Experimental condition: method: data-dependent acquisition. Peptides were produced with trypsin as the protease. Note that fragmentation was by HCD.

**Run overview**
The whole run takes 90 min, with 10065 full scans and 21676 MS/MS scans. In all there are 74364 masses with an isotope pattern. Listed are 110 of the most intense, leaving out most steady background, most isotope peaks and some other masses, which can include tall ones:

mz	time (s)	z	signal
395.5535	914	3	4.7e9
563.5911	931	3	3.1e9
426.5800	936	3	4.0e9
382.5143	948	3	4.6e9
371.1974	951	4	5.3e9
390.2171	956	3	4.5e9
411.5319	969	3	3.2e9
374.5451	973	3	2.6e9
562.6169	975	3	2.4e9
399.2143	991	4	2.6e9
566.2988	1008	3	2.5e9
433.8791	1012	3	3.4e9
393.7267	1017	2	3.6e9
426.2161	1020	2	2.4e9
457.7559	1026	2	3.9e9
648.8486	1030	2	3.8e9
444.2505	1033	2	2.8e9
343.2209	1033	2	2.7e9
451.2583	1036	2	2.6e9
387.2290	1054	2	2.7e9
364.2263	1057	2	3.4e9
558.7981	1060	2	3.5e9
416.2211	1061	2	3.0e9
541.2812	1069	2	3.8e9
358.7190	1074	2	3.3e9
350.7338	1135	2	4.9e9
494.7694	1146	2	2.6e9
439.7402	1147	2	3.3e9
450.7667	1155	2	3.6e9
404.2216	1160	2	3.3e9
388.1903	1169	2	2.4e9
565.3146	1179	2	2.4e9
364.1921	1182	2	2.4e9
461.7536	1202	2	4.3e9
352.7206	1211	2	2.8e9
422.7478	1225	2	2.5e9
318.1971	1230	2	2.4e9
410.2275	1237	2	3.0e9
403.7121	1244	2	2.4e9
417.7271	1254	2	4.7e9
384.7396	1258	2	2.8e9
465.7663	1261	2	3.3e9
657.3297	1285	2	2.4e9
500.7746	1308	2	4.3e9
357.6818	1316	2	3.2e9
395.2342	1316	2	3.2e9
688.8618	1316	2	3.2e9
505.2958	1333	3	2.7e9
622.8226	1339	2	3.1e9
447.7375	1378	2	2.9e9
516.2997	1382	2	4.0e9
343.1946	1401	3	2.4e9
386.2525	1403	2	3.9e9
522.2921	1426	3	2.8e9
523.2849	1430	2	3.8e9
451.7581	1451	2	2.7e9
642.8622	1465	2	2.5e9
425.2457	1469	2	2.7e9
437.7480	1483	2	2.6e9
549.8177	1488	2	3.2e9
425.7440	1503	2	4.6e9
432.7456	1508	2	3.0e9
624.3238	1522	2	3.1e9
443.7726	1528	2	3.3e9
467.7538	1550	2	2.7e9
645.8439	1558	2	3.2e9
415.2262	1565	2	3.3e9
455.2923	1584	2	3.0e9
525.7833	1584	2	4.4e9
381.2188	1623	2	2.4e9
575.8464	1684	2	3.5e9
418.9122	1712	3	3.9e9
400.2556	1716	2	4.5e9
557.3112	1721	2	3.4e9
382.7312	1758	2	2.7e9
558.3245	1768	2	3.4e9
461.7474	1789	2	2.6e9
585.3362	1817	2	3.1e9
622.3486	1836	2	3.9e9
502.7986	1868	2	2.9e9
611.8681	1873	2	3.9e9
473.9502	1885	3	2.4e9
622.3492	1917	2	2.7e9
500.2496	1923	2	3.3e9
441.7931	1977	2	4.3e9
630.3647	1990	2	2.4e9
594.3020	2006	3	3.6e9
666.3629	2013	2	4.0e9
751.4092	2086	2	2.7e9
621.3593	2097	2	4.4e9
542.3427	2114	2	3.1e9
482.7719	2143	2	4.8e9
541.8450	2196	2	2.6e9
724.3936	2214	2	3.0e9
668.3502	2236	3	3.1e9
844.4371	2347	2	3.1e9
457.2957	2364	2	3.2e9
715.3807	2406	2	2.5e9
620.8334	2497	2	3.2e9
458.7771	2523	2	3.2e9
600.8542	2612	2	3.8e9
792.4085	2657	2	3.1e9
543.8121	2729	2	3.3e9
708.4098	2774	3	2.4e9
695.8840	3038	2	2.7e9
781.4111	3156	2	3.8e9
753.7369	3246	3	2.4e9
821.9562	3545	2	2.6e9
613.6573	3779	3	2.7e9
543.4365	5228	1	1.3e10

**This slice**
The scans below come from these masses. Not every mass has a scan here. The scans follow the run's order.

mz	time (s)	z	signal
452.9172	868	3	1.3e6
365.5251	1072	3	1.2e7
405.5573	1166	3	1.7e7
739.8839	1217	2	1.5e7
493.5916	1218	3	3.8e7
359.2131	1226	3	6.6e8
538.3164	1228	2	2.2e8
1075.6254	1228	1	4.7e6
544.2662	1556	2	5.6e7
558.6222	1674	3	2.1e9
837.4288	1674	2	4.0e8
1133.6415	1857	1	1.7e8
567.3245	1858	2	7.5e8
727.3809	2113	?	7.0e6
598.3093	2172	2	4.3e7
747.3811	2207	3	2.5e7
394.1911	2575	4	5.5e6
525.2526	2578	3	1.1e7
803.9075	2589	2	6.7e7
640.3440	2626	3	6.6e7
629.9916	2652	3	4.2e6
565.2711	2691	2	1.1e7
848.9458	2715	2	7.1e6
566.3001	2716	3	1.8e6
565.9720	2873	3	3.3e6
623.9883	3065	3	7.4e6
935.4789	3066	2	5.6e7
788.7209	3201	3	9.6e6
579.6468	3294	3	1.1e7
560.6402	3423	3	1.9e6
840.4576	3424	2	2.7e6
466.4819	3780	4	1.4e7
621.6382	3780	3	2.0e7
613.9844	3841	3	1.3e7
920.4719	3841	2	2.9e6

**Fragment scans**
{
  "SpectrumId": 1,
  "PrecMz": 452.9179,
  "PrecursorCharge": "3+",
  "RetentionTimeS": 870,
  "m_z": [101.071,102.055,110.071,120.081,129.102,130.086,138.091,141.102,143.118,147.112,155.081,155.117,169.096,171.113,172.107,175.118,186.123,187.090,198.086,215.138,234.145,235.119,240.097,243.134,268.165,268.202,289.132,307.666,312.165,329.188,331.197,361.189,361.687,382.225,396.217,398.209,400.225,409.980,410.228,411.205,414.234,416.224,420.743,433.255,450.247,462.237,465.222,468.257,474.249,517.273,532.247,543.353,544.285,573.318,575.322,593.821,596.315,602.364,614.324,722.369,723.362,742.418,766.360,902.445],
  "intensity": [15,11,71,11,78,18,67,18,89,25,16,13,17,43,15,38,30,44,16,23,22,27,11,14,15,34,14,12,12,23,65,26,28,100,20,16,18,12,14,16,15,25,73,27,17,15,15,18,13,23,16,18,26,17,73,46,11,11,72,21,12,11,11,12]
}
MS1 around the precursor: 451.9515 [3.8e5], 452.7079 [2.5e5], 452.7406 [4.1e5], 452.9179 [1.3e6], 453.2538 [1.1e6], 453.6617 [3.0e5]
Best match: AVVK(+57.02)C(+57.02)KPTSPGR
Conf.: 75%
Alternatives: none of these (25%)
Assigned peaks: 143.12: a2; 420.74: b7^2+; 614.32: y6; 593.82: y10^2+; 171.11: b2; 175.12: y1; 544.29: y9^2+; 416.22: y4; 329.19: y3; 517.27: y5; 396.22: y10^3+; 573.32: internal VK(+57.02)C(+57.02)K; 398.21: y4-H2O; 414.23: internal KPTS; 474.25: internal K(+57.02)C(+57.02)K; 312.17: y3-NH3; 902.45: y8; 307.67: y6^2+; 742.42: y7; 596.32: y6-H2O

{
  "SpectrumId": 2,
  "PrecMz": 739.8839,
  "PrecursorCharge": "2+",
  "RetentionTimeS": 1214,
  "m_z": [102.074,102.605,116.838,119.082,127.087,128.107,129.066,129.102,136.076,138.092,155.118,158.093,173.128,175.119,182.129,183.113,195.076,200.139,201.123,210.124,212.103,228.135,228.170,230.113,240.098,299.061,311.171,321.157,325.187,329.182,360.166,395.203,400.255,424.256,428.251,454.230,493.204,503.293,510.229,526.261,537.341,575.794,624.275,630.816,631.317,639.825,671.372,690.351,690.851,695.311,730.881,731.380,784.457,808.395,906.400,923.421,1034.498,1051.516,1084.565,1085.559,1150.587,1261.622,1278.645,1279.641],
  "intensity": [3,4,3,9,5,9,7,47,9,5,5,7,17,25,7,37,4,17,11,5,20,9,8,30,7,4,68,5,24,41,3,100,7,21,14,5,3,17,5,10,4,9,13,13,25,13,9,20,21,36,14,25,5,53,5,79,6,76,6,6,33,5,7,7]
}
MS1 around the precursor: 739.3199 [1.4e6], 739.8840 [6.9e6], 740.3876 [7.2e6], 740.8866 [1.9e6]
Best match: VTQVKDLANDGYR
Conf.: 99%
Alternatives: n/a
Assigned peaks: 395.20: y3; 923.42: y8; 1051.52: y9; 311.17: b3-H2O; 808.40: y7; 329.18: b3; 183.11: b2-H2O; 695.31: y6; 1150.59: y10; 230.11: internal TQ; 631.32: y11-NH3^2+; 175.12: y1; 690.85: y12^2+ isotope; 690.35: y12^2+; 212.10: internal TQ-H2O; 200.14: internal QV-CO; 173.13: a2; 730.88: precursor-H2O^2+; 428.25: b4; 624.28: y5; 630.82: y11-H2O^2+; 639.83: y11^2+; 201.12: b2; 526.26: y9^2+; 136.08: imm. Y; 228.14: internal QV; 575.79: y10^2+; 671.37: b6; 228.17: internal VK; 400.26: a4; 1279.64: y11 isotope; 1278.65: y11; 158.09: y1-NH3; 1034.50: y9-NH3; 1084.57: b10; 510.23: y4; 1261.62: y11-NH3; 321.16: y2-NH3; 784.46: b7; 906.40: y8-NH3; 493.20: y4-NH3

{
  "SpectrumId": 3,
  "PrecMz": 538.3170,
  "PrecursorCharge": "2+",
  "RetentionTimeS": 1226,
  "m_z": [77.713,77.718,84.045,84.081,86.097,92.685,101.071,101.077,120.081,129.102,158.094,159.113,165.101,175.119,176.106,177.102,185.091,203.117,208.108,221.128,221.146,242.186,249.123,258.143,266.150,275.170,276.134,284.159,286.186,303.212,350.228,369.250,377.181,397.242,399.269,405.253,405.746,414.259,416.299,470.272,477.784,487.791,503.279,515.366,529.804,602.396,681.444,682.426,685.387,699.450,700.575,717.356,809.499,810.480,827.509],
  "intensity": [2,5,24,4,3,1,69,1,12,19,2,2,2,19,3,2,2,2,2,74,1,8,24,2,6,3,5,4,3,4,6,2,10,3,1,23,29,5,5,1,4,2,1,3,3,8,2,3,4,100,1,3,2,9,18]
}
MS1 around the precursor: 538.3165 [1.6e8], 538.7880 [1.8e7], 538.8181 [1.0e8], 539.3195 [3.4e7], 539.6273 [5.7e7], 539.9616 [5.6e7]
Best match: TFQPSVLKR
Conf.: 99%
Alternatives: n/a
Assigned peaks: 699.45: y6; 221.13: a2; 101.07: imm. Q; 405.75: y7-NH3^2+; 249.12: b2; 84.05: imm. Q-NH3; 405.25: y7-H2O^2+; 175.12: y1; 827.51: y7; 120.08: imm. F; 377.18: b3; 810.48: y7-NH3; 602.40: y5; 242.19: internal LK; 266.15: internal PSV-H2O; 350.23: y6^2+; 416.30: y3; 276.13: internal FQ; 414.26: y7^2+; 84.08: imm. K-NH3; 284.16: internal PSV; 303.21: y2; 682.43: y6-NH3; 86.10: imm. L/I; 529.80: precursor-NH3^2+; 286.19: y2-NH3; 515.37: y4; 397.24: internal PSVL; 487.79: y8^2+; 681.44: y6-H2O; 809.50: y7-H2O; 158.09: y1-NH3; 185.09: internal PS; 399.27: y3-NH3

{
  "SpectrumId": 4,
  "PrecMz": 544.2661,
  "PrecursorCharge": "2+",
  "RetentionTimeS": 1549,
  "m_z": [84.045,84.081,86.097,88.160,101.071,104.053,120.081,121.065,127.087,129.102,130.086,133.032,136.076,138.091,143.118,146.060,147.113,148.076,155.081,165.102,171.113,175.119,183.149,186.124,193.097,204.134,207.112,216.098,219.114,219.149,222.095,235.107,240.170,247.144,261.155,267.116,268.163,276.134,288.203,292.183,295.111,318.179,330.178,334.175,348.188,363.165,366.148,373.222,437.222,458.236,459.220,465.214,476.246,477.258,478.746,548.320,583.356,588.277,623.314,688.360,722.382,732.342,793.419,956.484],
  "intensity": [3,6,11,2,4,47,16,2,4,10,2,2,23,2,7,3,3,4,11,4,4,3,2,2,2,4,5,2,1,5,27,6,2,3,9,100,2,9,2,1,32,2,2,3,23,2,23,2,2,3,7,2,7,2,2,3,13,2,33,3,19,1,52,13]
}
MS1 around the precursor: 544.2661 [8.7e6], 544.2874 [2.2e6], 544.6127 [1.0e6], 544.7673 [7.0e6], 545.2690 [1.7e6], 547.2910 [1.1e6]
Best match: MYAVFQSGGK
Conf.: 99%
Alternatives: n/a
Assigned peaks: 267.12: a2; 793.42: y8; 104.05: imm. M; 623.31: y6; 295.11: b2; 366.15: b3; 136.08: imm. Y; 348.19: y4; 722.38: y7; 120.08: imm. F; 956.48: y9; 129.10: y1-H2O; 261.16: y3; 276.13: internal FQ; 476.25: y5; 459.22: y5-NH3; 143.12: internal AV-CO; 235.11: internal YA; 84.08: imm. K-NH3; 219.15: internal VF-CO; 207.11: internal YA-CO; 204.13: y2; 171.11: internal AV; 101.07: imm. Q; 458.24: y5-H2O; 147.11: y1; 247.14: internal VF; 334.18: internal YAV; 84.05: imm. Q-NH3; 437.22: a4; 130.09: y1-NH3; 186.12: y2-H2O; 216.10: internal QS; 318.18: internal AVF; 363.17: internal FQS; 330.18: y4-H2O; 465.21: b4; 478.75: y9^2+

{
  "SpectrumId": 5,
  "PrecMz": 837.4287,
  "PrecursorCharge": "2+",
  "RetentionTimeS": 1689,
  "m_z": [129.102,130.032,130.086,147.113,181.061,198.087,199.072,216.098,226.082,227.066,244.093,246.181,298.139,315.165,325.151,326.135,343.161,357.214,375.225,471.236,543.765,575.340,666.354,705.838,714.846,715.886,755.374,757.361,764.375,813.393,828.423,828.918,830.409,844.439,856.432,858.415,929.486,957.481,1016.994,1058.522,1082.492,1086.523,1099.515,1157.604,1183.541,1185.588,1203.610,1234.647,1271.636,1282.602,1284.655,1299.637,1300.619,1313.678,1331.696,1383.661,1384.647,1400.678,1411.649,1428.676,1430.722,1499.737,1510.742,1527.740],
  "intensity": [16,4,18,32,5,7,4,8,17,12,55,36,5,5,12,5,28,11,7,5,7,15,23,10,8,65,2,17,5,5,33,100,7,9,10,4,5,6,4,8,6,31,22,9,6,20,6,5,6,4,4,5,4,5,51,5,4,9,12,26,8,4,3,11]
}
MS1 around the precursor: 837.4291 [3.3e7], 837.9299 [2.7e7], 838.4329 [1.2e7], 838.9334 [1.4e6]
Best match: QDVPSFRPGDTVEVK
Conf.: 99%
Alternatives: n/a
Assigned peaks: 828.92: precursor-NH3^2+; 715.89: y13^2+; 244.09: b2; 1331.70: y12; 246.18: y2; 828.42: precursor-H2O^2+; 147.11: y1; 343.16: b3; 1428.68: b13; 666.35: y12^2+; 1099.52: b10; 130.09: y1-NH3; 226.08: b2-H2O; 129.10: y1-H2O; 575.34: y5; 227.07: b2-NH3; 1411.65: b13-NH3; 325.15: b3-H2O; 357.21: y3-H2O; 1527.74: b14; 705.84: b13-H2O^2+; 1400.68: a13; 844.44: y8; 714.85: b13^2+; 216.10: a2; 830.41: b7; 375.23: y3; 1183.54: b11-NH3; 1082.49: b10-NH3; 1271.64: a12; 813.39: b7-NH3; 1234.65: y11; 1313.68: y12-H2O; 764.38: b14^2+; 315.17: a3; 326.14: b3-NH3; 1299.64: b12; 1282.60: b12-NH3; 755.37: b14-H2O^2+

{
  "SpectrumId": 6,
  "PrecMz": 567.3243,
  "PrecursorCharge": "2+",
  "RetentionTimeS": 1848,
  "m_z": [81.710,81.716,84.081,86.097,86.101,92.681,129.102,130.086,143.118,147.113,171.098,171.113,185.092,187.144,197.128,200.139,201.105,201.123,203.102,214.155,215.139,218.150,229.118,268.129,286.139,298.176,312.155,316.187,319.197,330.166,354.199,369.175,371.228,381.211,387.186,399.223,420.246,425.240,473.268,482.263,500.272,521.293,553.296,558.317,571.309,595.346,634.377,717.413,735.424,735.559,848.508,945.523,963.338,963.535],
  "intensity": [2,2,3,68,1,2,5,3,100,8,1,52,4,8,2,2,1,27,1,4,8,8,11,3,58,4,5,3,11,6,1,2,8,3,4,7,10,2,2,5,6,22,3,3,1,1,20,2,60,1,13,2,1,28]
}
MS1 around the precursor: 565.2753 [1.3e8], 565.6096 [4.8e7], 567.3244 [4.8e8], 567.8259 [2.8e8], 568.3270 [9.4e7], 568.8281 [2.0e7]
Best match: GLDITITTTAK
Conf.: 99%
Alternatives: n/a
Assigned peaks: 143.12: a2; 86.10: imm. L/I; 735.42: y7; 286.14: b3; 171.11: b2; 963.54: y9; 201.12: y2-NH3; 521.29: y5; 634.38: y6; 848.51: y8; 319.20: y3; 229.12: internal LD; 420.25: y4; 147.11: y1; 371.23: a4; 215.14: internal IT; 187.14: internal IT-CO; 218.15: y2; 399.22: b4; 330.17: internal DIT; 500.27: b5; 129.10: y1-H2O; 312.16: internal DIT-H2O; 185.09: internal TT-H2O; 298.18: internal TIT-H2O; 558.32: precursor-H2O^2+; 130.09: y1-NH3; 316.19: internal TIT; 84.08: imm. K-NH3; 268.13: b3-H2O; 381.21: b4-H2O; 197.13: internal IT-H2O; 200.14: y2-H2O; 473.27: y9-H2O^2+; 945.52: y9-H2O; 717.41: y7-H2O; 203.10: internal TT; 595.35: b6-H2O

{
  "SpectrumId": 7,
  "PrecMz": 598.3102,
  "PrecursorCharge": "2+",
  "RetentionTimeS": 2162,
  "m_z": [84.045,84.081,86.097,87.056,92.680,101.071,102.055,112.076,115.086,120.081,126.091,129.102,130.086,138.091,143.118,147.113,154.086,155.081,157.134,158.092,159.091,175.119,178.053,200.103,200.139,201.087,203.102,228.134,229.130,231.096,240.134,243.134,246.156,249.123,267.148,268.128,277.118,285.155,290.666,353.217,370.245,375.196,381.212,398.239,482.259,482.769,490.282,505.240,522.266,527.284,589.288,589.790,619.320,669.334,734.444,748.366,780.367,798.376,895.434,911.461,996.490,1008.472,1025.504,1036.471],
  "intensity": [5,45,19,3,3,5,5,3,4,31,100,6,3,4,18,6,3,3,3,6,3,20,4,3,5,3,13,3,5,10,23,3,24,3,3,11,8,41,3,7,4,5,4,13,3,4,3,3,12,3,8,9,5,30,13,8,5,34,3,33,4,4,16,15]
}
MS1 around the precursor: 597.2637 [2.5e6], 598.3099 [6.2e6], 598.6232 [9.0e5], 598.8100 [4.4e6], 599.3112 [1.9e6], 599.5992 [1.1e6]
Best match: K(+42.01)NIEFFEAR
Conf.: 85%
Alternatives: none of these (15%)
Assigned peaks: 126.09: imm. K(ac)-NH3; 285.16: b2; 798.38: y6; 911.46: y7; 120.08: imm. F; 669.33: y5; 246.16: y2; 175.12: y1; 86.10: imm. L/I; 143.12: a1; 1025.50: y8; 398.24: b3; 522.27: y4; 268.13: b2-NH3; 589.79: precursor-NH3^2+; 277.12: internal EF; 158.09: y1-NH3; 102.06: imm. E; 375.20: y3; 200.14: internal NI-CO; 84.05: imm. E-H2O; 780.37: y6-H2O; 229.13: y2-NH3; 370.25: a3; 1008.47: y8-NH3; 381.21: b3-NH3; 87.06: imm. N; 505.24: y4-NH3; 243.13: internal IE; 267.15: b2-H2O; 249.12: internal EF-CO; 201.09: internal EA; 527.28: b4; 228.13: internal NI

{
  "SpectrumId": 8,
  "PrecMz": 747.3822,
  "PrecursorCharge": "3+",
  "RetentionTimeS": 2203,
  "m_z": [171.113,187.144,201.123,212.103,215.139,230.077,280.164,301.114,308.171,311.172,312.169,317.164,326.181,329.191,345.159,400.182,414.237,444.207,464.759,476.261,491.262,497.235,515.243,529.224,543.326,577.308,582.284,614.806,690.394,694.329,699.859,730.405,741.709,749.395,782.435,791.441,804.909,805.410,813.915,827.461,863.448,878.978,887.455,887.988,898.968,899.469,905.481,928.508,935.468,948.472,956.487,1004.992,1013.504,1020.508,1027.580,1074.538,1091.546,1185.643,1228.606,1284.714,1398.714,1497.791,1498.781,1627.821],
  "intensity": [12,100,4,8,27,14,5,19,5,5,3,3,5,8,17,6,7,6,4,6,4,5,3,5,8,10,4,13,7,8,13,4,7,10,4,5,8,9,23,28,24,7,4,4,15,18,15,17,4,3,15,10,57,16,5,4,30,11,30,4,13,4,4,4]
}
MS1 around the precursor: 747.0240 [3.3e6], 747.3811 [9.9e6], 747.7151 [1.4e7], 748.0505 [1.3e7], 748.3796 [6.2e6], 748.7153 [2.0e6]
Best match: TLNDAVEVK(+42.01)HADNTLTFGPR
Conf.: 90%
Alternatives: n/a
Assigned peaks: 187.14: a2; 1013.50: y18^2+; 1091.55: y10; 1228.61: y11; 215.14: b2; 863.45: y15^2+; 813.92: y14^2+; 301.11: internal NDA; 899.47: y16^2+ isotope; 1020.51: y9; 905.48: y8; 898.97: y16^2+; 230.08: internal ND; 1398.71: y12; 614.81: y11^2+; 699.86: y12^2+; 171.11: internal AV; 577.31: y5; 1004.99: y18-NH3^2+; 749.40: y13^2+; 805.41: y14-H2O^2+ isotope; 329.19: y3; 804.91: y14-H2O^2+; 741.71: precursor-NH3^3+; 690.39: y6; 400.18: internal NDAV; 476.26: y4; 444.21: b4; 308.17: internal K(+42.01)H; 791.44: y7; 497.24: b5-H2O; 311.17: b3-H2O; 1498.78: y13 isotope; 1497.79: y13; 515.24: b5; 312.17: y3-NH3

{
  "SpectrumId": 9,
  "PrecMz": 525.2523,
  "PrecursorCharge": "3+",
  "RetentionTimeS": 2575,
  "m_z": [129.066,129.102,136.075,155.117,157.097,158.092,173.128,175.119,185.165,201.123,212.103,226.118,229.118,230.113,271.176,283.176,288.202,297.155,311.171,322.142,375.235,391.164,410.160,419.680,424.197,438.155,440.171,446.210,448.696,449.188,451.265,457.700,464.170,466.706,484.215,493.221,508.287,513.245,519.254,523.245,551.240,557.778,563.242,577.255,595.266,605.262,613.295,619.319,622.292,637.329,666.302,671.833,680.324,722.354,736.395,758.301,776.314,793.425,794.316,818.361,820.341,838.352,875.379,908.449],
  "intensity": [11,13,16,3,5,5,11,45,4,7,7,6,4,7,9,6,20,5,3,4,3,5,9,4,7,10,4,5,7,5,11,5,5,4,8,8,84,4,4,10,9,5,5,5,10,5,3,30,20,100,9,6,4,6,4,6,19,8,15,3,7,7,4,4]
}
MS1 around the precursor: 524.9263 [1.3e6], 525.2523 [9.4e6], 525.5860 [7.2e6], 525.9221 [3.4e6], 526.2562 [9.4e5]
Best match: GATVELADGVEGYLR, carrying an aluminium ion in place of three protons (+23.958 Da) at an undetermined site
Conf.: 90%
Alternatives: n/a
Assigned peaks: 637.33: y5; 508.29: y4; 175.12: y1; 619.32: y5-H2O; 288.20: y2; 136.08: imm. Y; 129.10: internal GV-CO; 129.07: b2; 451.27: y3; 173.13: internal TV-CO; 595.27: b6; 666.30: b7; 271.18: y2-NH3; 793.43: y7; 820.34: b9-H2O; 201.12: internal TV; 212.10: b3-H2O; 230.11: b3; 838.35: b9; 157.10: internal GV; 464.17: b5-H2O; 158.09: y1-NH3; 577.26: b6-H2O; 446.21: y8-NH3^2+; 229.12: internal VE; 736.40: y6; 908.45: y8; 311.17: b4-H2O

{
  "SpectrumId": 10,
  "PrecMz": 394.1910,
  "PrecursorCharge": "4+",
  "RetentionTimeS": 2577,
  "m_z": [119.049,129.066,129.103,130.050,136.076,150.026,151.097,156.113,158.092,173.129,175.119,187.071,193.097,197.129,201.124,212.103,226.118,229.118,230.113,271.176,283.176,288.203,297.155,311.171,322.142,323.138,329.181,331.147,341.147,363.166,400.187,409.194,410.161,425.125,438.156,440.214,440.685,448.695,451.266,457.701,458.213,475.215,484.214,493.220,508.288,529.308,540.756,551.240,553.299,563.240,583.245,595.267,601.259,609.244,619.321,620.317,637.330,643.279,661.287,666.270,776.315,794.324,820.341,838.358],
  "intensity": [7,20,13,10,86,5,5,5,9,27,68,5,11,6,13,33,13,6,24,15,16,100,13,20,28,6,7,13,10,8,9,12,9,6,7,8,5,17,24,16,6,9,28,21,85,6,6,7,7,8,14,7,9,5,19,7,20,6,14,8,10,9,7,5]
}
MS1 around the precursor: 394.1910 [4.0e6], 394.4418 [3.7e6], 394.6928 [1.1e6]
The same neutral mass as scan 9, in a different charge state and at about the same time. A modification may sit on another residue here, which would move the fragments between the two sites. Shared peaks include scan 9's b2, b3, y1, y2, y3 and y4.
Best match: GATVELADGVEGYLR and an aluminium ion in place of three protons (+23.958 Da), position not fixed by the fragments
Conf.: 90%
Alternatives: n/a
Assigned peaks: 288.20: y2; 136.08: imm. Y; 508.29: y4; 175.12: y1; 212.10: b3-H2O; 322.14: y5-H2O^2+; 173.13: internal TV-CO; 230.11: b3; 451.27: y3; 493.22: y9-H2O^2+; 129.07: b2; 311.17: b4-H2O; 457.70: y8-H2O^2+; 271.18: y2-NH3; 661.29: y5; 201.12: internal TV; 331.15: y5^2+; 409.19: y7^2+; 158.09: y1-NH3; 400.19: y7-H2O^2+; 440.21: b5-H2O; 553.30: b6-H2O; 329.18: b4; 425.13: internal DGVE(+23.96); 643.28: y5-H2O; 229.12: internal VE; 187.07: internal AD

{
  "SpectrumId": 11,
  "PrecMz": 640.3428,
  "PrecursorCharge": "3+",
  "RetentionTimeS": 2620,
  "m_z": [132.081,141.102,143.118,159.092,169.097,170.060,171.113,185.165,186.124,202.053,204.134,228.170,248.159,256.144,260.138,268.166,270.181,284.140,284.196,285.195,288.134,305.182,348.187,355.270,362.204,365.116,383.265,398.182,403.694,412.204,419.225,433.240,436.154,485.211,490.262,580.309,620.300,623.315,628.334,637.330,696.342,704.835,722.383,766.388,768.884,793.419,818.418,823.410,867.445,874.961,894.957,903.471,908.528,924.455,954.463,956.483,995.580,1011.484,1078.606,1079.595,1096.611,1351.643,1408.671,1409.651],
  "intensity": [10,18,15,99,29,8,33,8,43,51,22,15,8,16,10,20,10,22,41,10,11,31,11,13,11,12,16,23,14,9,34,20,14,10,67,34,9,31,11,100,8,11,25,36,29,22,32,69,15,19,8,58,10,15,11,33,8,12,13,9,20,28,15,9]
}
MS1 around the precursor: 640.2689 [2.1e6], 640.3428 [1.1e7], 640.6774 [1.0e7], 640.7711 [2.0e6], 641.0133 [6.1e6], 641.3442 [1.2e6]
Best match: unknown

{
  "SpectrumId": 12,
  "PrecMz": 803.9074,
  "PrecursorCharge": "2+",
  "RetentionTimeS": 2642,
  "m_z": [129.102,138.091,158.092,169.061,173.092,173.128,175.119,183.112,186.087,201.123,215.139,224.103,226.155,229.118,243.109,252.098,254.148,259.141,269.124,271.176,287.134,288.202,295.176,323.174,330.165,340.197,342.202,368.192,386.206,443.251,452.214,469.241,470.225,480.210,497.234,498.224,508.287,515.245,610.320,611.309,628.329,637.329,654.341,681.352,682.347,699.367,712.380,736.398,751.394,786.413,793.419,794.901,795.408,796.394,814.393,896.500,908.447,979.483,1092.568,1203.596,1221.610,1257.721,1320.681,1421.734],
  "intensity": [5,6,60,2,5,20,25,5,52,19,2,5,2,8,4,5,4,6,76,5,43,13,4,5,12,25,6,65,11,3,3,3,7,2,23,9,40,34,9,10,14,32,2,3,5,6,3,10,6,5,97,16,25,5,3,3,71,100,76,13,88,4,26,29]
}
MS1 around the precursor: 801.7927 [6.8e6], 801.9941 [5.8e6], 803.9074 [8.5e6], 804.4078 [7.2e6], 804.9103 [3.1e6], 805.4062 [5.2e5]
Best match: (+57.02)-GATVELADGVEGYLR
Conf.: 35%
Alternatives: none of these (65%)
Assigned peaks: 979.48: y9; 793.42: y7; 1221.61: y11; 1092.57: y10; 269.12: b3-H2O; 908.45: y8; 368.19: b4-H2O; 158.09: a2; 186.09: b2; 287.13: b3; 508.29: y4; 515.25: b5; 637.33: y5; 1421.73: y13; 1320.68: y12; 795.41: precursor-H2O^2+ isotope; 175.12: y1; 497.23: b5-H2O; 173.13: internal TV-CO; 201.12: internal TV; 794.90: precursor-H2O^2+; 628.33: b6; 288.20: y2; 1203.60: y11-H2O; 330.17: internal TVE; 386.21: b4; 611.31: y11^2+; 736.40: y6; 610.32: b6-H2O; 229.12: internal VE; 699.37: b7; 342.20: internal VEL; 259.14: a3; 183.11: internal TV-H2O; 271.18: y2-NH3; 173.09: internal AT; 814.39: b8; 443.25: internal TVEL; 681.35: b7-H2O

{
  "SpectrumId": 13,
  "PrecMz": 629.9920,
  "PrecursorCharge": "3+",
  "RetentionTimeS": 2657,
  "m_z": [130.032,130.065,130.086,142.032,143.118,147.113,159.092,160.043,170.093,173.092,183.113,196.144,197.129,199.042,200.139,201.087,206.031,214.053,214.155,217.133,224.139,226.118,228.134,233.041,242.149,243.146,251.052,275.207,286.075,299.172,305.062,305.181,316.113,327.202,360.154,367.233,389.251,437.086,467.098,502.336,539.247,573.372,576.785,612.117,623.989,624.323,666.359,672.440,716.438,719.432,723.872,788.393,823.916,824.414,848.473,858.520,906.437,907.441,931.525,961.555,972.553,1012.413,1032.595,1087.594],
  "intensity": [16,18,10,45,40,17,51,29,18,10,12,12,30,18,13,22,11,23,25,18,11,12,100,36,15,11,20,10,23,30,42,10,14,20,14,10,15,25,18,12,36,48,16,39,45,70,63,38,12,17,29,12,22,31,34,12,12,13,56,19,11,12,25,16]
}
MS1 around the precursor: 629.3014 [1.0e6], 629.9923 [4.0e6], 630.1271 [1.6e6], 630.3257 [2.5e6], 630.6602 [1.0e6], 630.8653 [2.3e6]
Best match: QLAEDPFN(+0.98)NWVALNKK
Conf.: 85%
Alternatives: QLAEDPFNN(+0.98)WVALNKK (10%)
Same sequence; the site is what is uncertain.
Assigned peaks (top candidate): 624.32: precursor-H2O^3+ isotope; 666.36: y11^2+; 159.09: imm. W; 573.37: y5; 623.99: precursor-H2O^3+; 672.44: y6; 539.25: b5-H2O; 824.41: y14^2+ isotope; 299.17: internal ALN; 723.87: y12^2+; 214.16: a2; 823.92: y14^2+; 147.11: y1; 1087.59: y9; 389.25: y3; 242.15: b2; 360.15: internal DPF; 316.11: internal AED; 858.52: y7; 502.34: y4; 788.39: y13^2+; 224.14: b2-H2O; 130.09: y1-NH3; 275.21: y2

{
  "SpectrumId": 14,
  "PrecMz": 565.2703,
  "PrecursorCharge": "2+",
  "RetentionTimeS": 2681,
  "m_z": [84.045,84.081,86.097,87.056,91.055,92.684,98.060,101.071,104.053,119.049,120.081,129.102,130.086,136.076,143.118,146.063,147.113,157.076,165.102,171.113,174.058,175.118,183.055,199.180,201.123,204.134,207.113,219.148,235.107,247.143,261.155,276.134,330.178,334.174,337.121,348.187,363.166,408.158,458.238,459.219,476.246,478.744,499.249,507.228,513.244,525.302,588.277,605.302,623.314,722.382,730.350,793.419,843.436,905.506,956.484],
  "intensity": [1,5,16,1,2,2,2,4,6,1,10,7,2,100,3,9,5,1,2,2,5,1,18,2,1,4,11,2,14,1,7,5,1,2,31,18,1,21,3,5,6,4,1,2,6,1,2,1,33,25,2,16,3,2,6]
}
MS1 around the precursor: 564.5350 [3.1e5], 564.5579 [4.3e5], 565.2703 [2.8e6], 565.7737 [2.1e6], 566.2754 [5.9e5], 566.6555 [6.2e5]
Against scan 4, the neutral mass is about 42.01 Da heavier. The peaks in common include that scan's y3, y4, y5, y6, y7, y8, y9 and y9^2+. Shifted by that mass: that scan's b2 to 337.12, b3 to 408.16, b4 to 507.23.
Best match: (+42.01)-MYAVFQSGGK
Conf.: 99%
Alternatives: n/a
Assigned peaks: 136.08: imm. Y; 623.31: y6; 337.12: b2; 722.38: y7; 408.16: b3; 348.19: y4; 793.42: y8; 235.11: internal YA; 207.11: internal YA-CO; 120.08: imm. F; 146.06: a1; 261.16: y3; 129.10: y1-H2O; 476.25: y5; 104.05: imm. M; 956.48: y9; 276.13: internal FQ; 459.22: y5-NH3; 84.08: imm. K-NH3; 147.11: y1; 174.06: b1; 478.74: y9^2+; 101.07: imm. Q; 204.13: y2; 143.12: internal AV-CO; 458.24: y5-H2O; 507.23: b4; 219.15: internal VF-CO; 130.09: y1-NH3; 334.17: internal YAV; 171.11: internal AV; 605.30: y6-H2O; 84.05: imm. Q-NH3; 363.17: internal FQS; 247.14: internal VF; 330.18: y4-H2O

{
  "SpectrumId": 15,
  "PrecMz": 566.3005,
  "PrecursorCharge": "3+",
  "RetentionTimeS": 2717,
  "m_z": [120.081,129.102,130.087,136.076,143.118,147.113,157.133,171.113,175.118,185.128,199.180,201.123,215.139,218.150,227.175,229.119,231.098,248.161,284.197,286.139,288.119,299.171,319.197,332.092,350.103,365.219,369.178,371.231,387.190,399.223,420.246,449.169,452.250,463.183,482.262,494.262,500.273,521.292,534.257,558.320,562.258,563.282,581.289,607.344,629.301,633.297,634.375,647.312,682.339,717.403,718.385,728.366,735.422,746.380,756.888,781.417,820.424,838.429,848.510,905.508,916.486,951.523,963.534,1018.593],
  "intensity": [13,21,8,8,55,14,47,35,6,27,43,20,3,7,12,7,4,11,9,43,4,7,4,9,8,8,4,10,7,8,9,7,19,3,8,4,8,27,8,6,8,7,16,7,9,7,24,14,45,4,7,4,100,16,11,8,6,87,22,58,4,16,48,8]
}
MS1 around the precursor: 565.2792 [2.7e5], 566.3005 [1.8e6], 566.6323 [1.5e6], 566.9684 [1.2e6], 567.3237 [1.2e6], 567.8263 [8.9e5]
Best match: ALLN(+0.98)SM(+15.99)VIGVTEGFTK
Conf.: 95%
Alternatives: n/a
Assigned peaks: 838.43: y8; 157.13: a2; 682.34: y6; 185.13: b2; 129.10: y1-H2O; 452.25: y4; 746.38: b7; 581.29: y5; 951.52: y9; 147.11: y1; 647.31: b6; 120.08: imm. F; 756.89: y14^2+; 248.16: y2; 371.23: internal IGVT; 629.30: b6-H2O; 332.09: internal N(+0.98)SM(+15.99)-H2O; 350.10: internal N(+0.98)SM(+15.99); 130.09: y1-NH3; 482.26: b5-H2O; 781.42: y7; 500.27: b5; 387.19: internal GVTE; 449.17: internal N(+0.98)SM(+15.99)V; 563.28: y5-H2O; 718.39: a7; 820.42: y8-H2O; 728.37: b7-H2O; 288.12: internal TEG; 916.49: b9

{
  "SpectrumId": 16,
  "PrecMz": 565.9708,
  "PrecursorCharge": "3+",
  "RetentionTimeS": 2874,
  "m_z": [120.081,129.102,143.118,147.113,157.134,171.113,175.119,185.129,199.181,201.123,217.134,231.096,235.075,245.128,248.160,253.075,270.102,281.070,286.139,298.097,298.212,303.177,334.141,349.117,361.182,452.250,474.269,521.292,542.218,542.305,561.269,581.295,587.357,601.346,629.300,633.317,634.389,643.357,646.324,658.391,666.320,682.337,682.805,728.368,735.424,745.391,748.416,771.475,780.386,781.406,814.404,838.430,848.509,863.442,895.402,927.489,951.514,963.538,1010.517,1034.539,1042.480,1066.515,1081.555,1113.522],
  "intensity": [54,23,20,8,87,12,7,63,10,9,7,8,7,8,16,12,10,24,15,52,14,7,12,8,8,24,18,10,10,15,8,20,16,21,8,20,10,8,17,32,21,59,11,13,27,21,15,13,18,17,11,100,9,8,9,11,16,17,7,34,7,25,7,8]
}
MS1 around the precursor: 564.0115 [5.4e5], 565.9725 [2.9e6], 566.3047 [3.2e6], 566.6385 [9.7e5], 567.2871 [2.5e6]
Compared with scan 15, this peptide measures about 0.99 Da lighter. Recurring here: scan 15's y1, y2, y4, y5, y6, y7, y8 and y9. Shifted by that mass: scan 15's b6 to 646.32, b7 to 745.39.
Best match: ALLNSM(+15.99)VIGVTEGFTK
Conf.: 99%
Alternatives: n/a
Assigned peaks: 838.43: y8; 157.13: a2; 185.13: b2; 682.34: y6; 120.08: imm. F; 452.25: y4; 129.10: y1-H2O; 745.39: b7; 143.12: internal IG-CO; 581.30: y5; 646.32: b6; 781.41: y7; 248.16: y2; 951.51: y9; 298.21: b3; 728.37: b7-NH3; 171.11: internal IG; 334.14: internal SM(+15.99)V; 201.12: internal VT; 147.11: y1; 349.12: internal NSM(+15.99); 231.10: internal TE; 629.30: b6-NH3; 235.08: internal SM(+15.99)
Probably mixed in: LKGNTGENLLALLEGR [z=3] - 175.12: y1; 361.18: y3; 474.27: y4; 658.39: y6; 771.48: y7; 814.40: b8; 927.49: b9

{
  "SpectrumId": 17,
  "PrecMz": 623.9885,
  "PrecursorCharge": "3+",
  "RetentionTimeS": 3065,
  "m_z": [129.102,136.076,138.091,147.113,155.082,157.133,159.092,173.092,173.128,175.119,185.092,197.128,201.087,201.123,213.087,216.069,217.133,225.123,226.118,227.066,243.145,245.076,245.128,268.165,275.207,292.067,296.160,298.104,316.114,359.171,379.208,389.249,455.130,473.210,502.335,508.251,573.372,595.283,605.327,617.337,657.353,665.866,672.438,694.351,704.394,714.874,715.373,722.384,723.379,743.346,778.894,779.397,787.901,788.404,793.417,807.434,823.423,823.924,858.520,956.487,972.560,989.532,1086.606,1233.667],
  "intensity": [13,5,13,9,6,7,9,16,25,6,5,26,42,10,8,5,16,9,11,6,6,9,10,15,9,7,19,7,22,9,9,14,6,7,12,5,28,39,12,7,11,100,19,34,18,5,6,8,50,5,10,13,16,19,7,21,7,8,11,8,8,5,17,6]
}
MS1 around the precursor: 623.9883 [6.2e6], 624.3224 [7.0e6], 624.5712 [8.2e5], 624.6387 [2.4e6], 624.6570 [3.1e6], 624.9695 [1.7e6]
Compared with scan 13, this peptide measures about 18.01 Da lighter. Recurring here: scan 13's y1, y2, y3, y4, y5, y6 and y7.
Best match: (-17.03)-QLAEDPFNNWVALNKK
Conf.: 99%
Alternatives: n/a
Assigned peaks: 665.87: y11^2+; 723.38: y12^2+; 201.09: internal AE; 573.37: y5; 197.13: a2; 316.11: internal AED; 672.44: y6; 788.40: y13^2+ isotope; 296.16: b3; 1086.61: y9; 217.13: internal PF-CO; 173.09: internal AE-CO; 787.90: y13^2+; 268.17: a3; 389.25: y3; 129.10: y1-H2O; 779.40: y13-H2O^2+ isotope; 502.34: y4; 657.35: y11-NH3^2+; 858.52: y7; 245.13: internal PF; 778.89: y13-H2O^2+; 225.12: b2; 159.09: imm. W; 359.17: internal PFN; 147.11: y1; 245.08: internal ED; 275.21: y2; 972.56: y8; 213.09: internal DP; 823.92: y14^2+ isotope; 473.21: internal PFNN; 298.10: internal AED-H2O; 617.34: y10^2+; 823.42: y14^2+; 243.15: internal NK; 227.07: internal ED-H2O; 1233.67: y10; 185.09: internal DP-CO

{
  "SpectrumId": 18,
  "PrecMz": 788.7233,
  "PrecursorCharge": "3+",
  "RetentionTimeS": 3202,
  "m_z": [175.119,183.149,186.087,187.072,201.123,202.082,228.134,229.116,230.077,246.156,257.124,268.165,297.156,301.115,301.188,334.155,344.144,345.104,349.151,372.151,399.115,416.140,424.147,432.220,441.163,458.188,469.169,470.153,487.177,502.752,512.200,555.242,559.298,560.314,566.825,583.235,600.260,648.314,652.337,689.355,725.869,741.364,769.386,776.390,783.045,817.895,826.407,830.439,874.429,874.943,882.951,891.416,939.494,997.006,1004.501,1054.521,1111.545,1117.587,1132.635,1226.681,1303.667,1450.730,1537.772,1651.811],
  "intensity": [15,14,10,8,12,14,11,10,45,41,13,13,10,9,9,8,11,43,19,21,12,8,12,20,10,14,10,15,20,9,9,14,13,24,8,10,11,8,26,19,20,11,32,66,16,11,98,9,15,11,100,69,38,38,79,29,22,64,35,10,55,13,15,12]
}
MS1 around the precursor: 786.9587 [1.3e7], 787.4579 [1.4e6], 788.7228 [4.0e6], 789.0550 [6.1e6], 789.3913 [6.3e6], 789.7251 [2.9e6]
Best match: AANDDLLNSFWLLDSEKGEAR
Conf.: 99%
Alternatives: n/a
Assigned peaks: 882.95: y15^2+; 826.41: y14^2+; 1004.50: y9; 891.42: y8; 776.39: y7; 1117.59: y10; 1303.67: y11; 230.08: internal ND; 345.10: internal NDD; 246.16: y2; 997.01: y17^2+; 939.49: y16^2+; 769.39: y13^2+; 1054.52: y18^2+; 652.34: y11^2+; 560.31: y5; 1111.55: y19^2+; 372.15: b4; 487.18: b5; 725.87: y12^2+; 432.22: y4; 349.15: internal NSF; 689.36: y6; 783.05: precursor-NH3^3+; 175.12: y1; 470.15: b5-NH3; 874.43: y15-NH3^2+; 1537.77: y13; 458.19: internal NDDL; 202.08: internal NS; 1450.73: y12; 257.12: b3; 559.30: y10^2+; 1651.81: y14; 201.12: internal DL-CO; 600.26: b6; 817.90: y14-NH3^2+; 344.14: internal DDL; 741.36: y19^3+; 228.13: internal LN; 186.09: internal AN; 583.24: b6-NH3; 469.17: b5-H2O; 229.12: internal DL; 502.75: y9^2+; 301.12: internal AND; 187.07: internal GE; 416.14: internal ANDD; 334.16: internal FW

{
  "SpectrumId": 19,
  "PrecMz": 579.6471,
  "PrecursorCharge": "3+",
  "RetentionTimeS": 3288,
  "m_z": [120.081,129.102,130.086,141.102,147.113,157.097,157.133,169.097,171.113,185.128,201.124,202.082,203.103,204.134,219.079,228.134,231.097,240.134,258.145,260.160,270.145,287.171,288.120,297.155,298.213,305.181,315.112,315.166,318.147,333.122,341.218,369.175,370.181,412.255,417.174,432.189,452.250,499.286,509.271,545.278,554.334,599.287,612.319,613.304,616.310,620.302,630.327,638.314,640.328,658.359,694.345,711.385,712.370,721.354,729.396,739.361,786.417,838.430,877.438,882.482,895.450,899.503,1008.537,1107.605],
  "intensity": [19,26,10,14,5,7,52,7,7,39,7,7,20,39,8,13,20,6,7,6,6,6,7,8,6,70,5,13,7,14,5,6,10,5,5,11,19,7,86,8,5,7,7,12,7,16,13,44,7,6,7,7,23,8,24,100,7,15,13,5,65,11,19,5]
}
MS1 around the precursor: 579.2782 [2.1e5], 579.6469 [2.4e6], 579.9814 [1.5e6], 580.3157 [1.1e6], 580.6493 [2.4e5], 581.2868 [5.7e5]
Best match: not identified

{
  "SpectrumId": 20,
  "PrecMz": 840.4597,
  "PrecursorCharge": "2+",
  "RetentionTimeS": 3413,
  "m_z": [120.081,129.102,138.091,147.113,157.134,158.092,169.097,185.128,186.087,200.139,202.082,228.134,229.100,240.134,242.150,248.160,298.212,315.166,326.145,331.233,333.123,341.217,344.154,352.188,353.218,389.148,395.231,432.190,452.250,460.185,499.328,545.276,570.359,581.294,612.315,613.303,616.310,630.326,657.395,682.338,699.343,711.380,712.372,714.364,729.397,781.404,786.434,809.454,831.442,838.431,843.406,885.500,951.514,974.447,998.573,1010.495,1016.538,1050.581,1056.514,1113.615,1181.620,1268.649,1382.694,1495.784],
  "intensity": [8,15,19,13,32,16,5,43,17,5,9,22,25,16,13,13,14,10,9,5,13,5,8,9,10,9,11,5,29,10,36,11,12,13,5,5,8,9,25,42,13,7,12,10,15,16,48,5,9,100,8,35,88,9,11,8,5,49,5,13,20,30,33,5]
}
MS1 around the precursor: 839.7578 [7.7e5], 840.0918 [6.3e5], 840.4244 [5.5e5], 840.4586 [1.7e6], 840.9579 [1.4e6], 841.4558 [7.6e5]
Compared with scan 16, the neutral mass is about 15.99 Da lighter. Shared peaks include scan 16's y1, y2, y4, y5, y6, y7, y8 and y9. Moved by the same mass: scan 16's b6 to 630.33, b7 to 729.40.
Best match: ALLNSMVIGVTEGFTK
Conf.: 99%
Alternatives: n/a
Assigned peaks: 838.43: y8; 951.51: y9; 1050.58: y10; 185.13: b2; 682.34: y6; 1382.69: y13; 157.13: a2; 1268.65: y12; 452.25: y4; 228.13: internal LN; 1181.62: y11; 781.40: y7; 729.40: b7; 129.10: y1-H2O; 298.21: b3; 147.11: y1; 581.29: y5; 248.16: y2; 333.12: internal NSM; 712.37: b7-NH3; 395.23: y3; 998.57: b10; 315.17: internal LNS; 630.33: b6; 202.08: internal NS; 831.44: precursor-H2O^2+; 120.08: imm. F; 711.38: b7-H2O; 432.19: internal NSMV; 200.14: internal LN-CO; 613.30: b6-NH3; 612.32: b6-H2O; 341.22: internal LLN; 1495.78: y14

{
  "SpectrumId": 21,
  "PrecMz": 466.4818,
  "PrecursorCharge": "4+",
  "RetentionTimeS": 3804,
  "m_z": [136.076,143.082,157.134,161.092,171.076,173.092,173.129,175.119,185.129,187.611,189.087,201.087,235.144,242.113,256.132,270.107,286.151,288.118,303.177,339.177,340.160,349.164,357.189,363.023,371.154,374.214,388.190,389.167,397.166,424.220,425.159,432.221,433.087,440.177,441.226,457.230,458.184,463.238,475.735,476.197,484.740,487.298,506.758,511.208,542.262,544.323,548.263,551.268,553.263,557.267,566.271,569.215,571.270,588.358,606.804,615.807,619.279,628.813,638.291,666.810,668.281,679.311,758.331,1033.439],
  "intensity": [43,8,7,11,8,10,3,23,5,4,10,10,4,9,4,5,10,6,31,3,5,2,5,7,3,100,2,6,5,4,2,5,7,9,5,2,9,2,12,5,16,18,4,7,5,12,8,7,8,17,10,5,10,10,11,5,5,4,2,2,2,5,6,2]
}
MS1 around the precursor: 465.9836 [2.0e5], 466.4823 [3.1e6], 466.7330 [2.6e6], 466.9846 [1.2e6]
Best match: STAESIVYSALETLAQR, carrying an aluminium ion in place of three protons (+23.958 Da) at an undetermined site
Conf.: 90%
Alternatives: n/a
Assigned peaks: 374.21: y3; 136.08: imm. Y; 303.18: y2; 175.12: y1; 487.30: y4; 161.09: a2; 173.09: internal TA; 189.09: b2; 201.09: internal AE; 571.27: b6-H2O; 286.15: y2-NH3; 458.18: b5-H2O; 242.11: b3-H2O; 171.08: b2-H2O; 157.13: internal AL-CO; 288.12: internal AES; 389.17: b4; 185.13: internal AL; 476.20: b5; 357.19: y3-NH3; 270.11: internal AES-H2O; 187.61: y3^2+; 628.81: y11-H2O^2+; 506.76: y9^2+; 371.15: b4-H2O; 463.24: y8^2+; 425.16: internal SALE(+23.96)

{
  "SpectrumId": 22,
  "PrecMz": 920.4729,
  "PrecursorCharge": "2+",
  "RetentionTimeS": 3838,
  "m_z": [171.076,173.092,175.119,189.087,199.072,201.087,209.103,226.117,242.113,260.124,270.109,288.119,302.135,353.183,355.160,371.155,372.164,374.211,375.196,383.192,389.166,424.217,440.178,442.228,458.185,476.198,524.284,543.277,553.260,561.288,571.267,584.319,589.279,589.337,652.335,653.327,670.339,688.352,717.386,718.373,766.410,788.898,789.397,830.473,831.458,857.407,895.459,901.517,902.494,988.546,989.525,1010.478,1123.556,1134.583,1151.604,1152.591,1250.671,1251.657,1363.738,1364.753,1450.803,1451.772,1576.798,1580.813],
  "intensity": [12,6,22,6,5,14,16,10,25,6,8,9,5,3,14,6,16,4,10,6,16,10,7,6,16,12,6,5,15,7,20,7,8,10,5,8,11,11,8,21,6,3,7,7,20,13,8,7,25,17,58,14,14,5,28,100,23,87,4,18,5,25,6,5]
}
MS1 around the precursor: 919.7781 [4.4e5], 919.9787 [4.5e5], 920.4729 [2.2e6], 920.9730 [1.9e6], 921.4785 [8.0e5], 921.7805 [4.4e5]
Relative to scan 21, this peptide measures about 22.97 Da lighter. Recurring here: scan 21's b2, b4, b5 and y1.
Best match: STAESIVYSALETLAQ(+0.98)R
Conf.: 95%
Alternatives: n/a
Assigned peaks: 1152.59: y10; 1251.66: y11; 989.53: y9; 902.49: y8; 1451.77: y13; 242.11: b3-H2O; 175.12: y1; 718.37: y6; 831.46: y7; 571.27: b6-H2O; 1364.75: y12; 458.19: b5-H2O; 389.17: b4; 201.09: internal AE; 171.08: b2-H2O; 476.20: b5; 670.34: b7-H2O; 688.35: b7; 589.34: y5; 375.20: y3; 288.12: internal AES; 270.11: internal AES-H2O; 589.28: b6; 717.39: y13-H2O^2+; 561.29: a6; 189.09: b2; 371.16: b4-H2O; 173.09: internal TA; 260.12: b3; 302.14: internal TAE; 1134.58: y10-H2O; 1580.81: y14

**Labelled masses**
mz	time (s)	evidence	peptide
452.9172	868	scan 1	AVVK(+57.02)C(+57.02)KPTSPGR (uncertain)
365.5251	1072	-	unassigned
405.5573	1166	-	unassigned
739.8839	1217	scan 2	VTQVKDLANDGYR
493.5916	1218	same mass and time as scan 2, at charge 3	VTQVKDLANDGYR
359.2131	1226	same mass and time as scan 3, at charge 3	TFQPSVLKR
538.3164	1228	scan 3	TFQPSVLKR
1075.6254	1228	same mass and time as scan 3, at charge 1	TFQPSVLKR
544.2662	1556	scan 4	MYAVFQSGGK
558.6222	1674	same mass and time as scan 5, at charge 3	QDVPSFRPGDTVEVK
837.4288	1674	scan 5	QDVPSFRPGDTVEVK
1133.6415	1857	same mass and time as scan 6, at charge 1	GLDITITTTAK
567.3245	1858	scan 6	GLDITITTTAK
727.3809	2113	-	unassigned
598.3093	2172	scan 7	K(+42.01)NIEFFEAR
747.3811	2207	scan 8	TLNDAVEVK(+42.01)HADNTLTFGPR
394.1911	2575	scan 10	GATVELADGVEGYLR, carrying an aluminium ion in place of three protons (+23.958 Da) at an undetermined site
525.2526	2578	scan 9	GATVELADGVEGYLR with an aluminium ion in place of three protons (+23.958 Da) (unlocalised)
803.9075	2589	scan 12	(+57.02)-GATVELADGVEGYLR (only a guess)
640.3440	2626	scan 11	unassigned
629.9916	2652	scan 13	QLAEDPFN(+0.98)NWVALNKK (site uncertain)
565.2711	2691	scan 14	(+42.01)-MYAVFQSGGK
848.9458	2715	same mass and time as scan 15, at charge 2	ALLN(+0.98)SM(+15.99)VIGVTEGFTK
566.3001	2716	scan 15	ALLN(+0.98)SM(+15.99)VIGVTEGFTK
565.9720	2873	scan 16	ALLNSM(+15.99)VIGVTEGFTK
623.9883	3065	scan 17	(-17.03)-QLAEDPFNNWVALNKK
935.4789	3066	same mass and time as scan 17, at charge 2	(-17.03)-QLAEDPFNNWVALNKK
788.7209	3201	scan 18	AANDDLLNSFWLLDSEKGEAR
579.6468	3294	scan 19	unassigned
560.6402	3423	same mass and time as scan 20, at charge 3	ALLNSMVIGVTEGFTK
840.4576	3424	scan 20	ALLNSMVIGVTEGFTK
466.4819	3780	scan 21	STAESIVYSALETLAQR + an aluminium ion in place of three protons (+23.958 Da) (site open)
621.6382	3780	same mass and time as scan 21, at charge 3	STAESIVYSALETLAQR and an aluminium ion in place of three protons (+23.958 Da), position not fixed by the fragments
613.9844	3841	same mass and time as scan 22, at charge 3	STAESIVYSALETLAQ(+0.98)R
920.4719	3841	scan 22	STAESIVYSALETLAQ(+0.98)R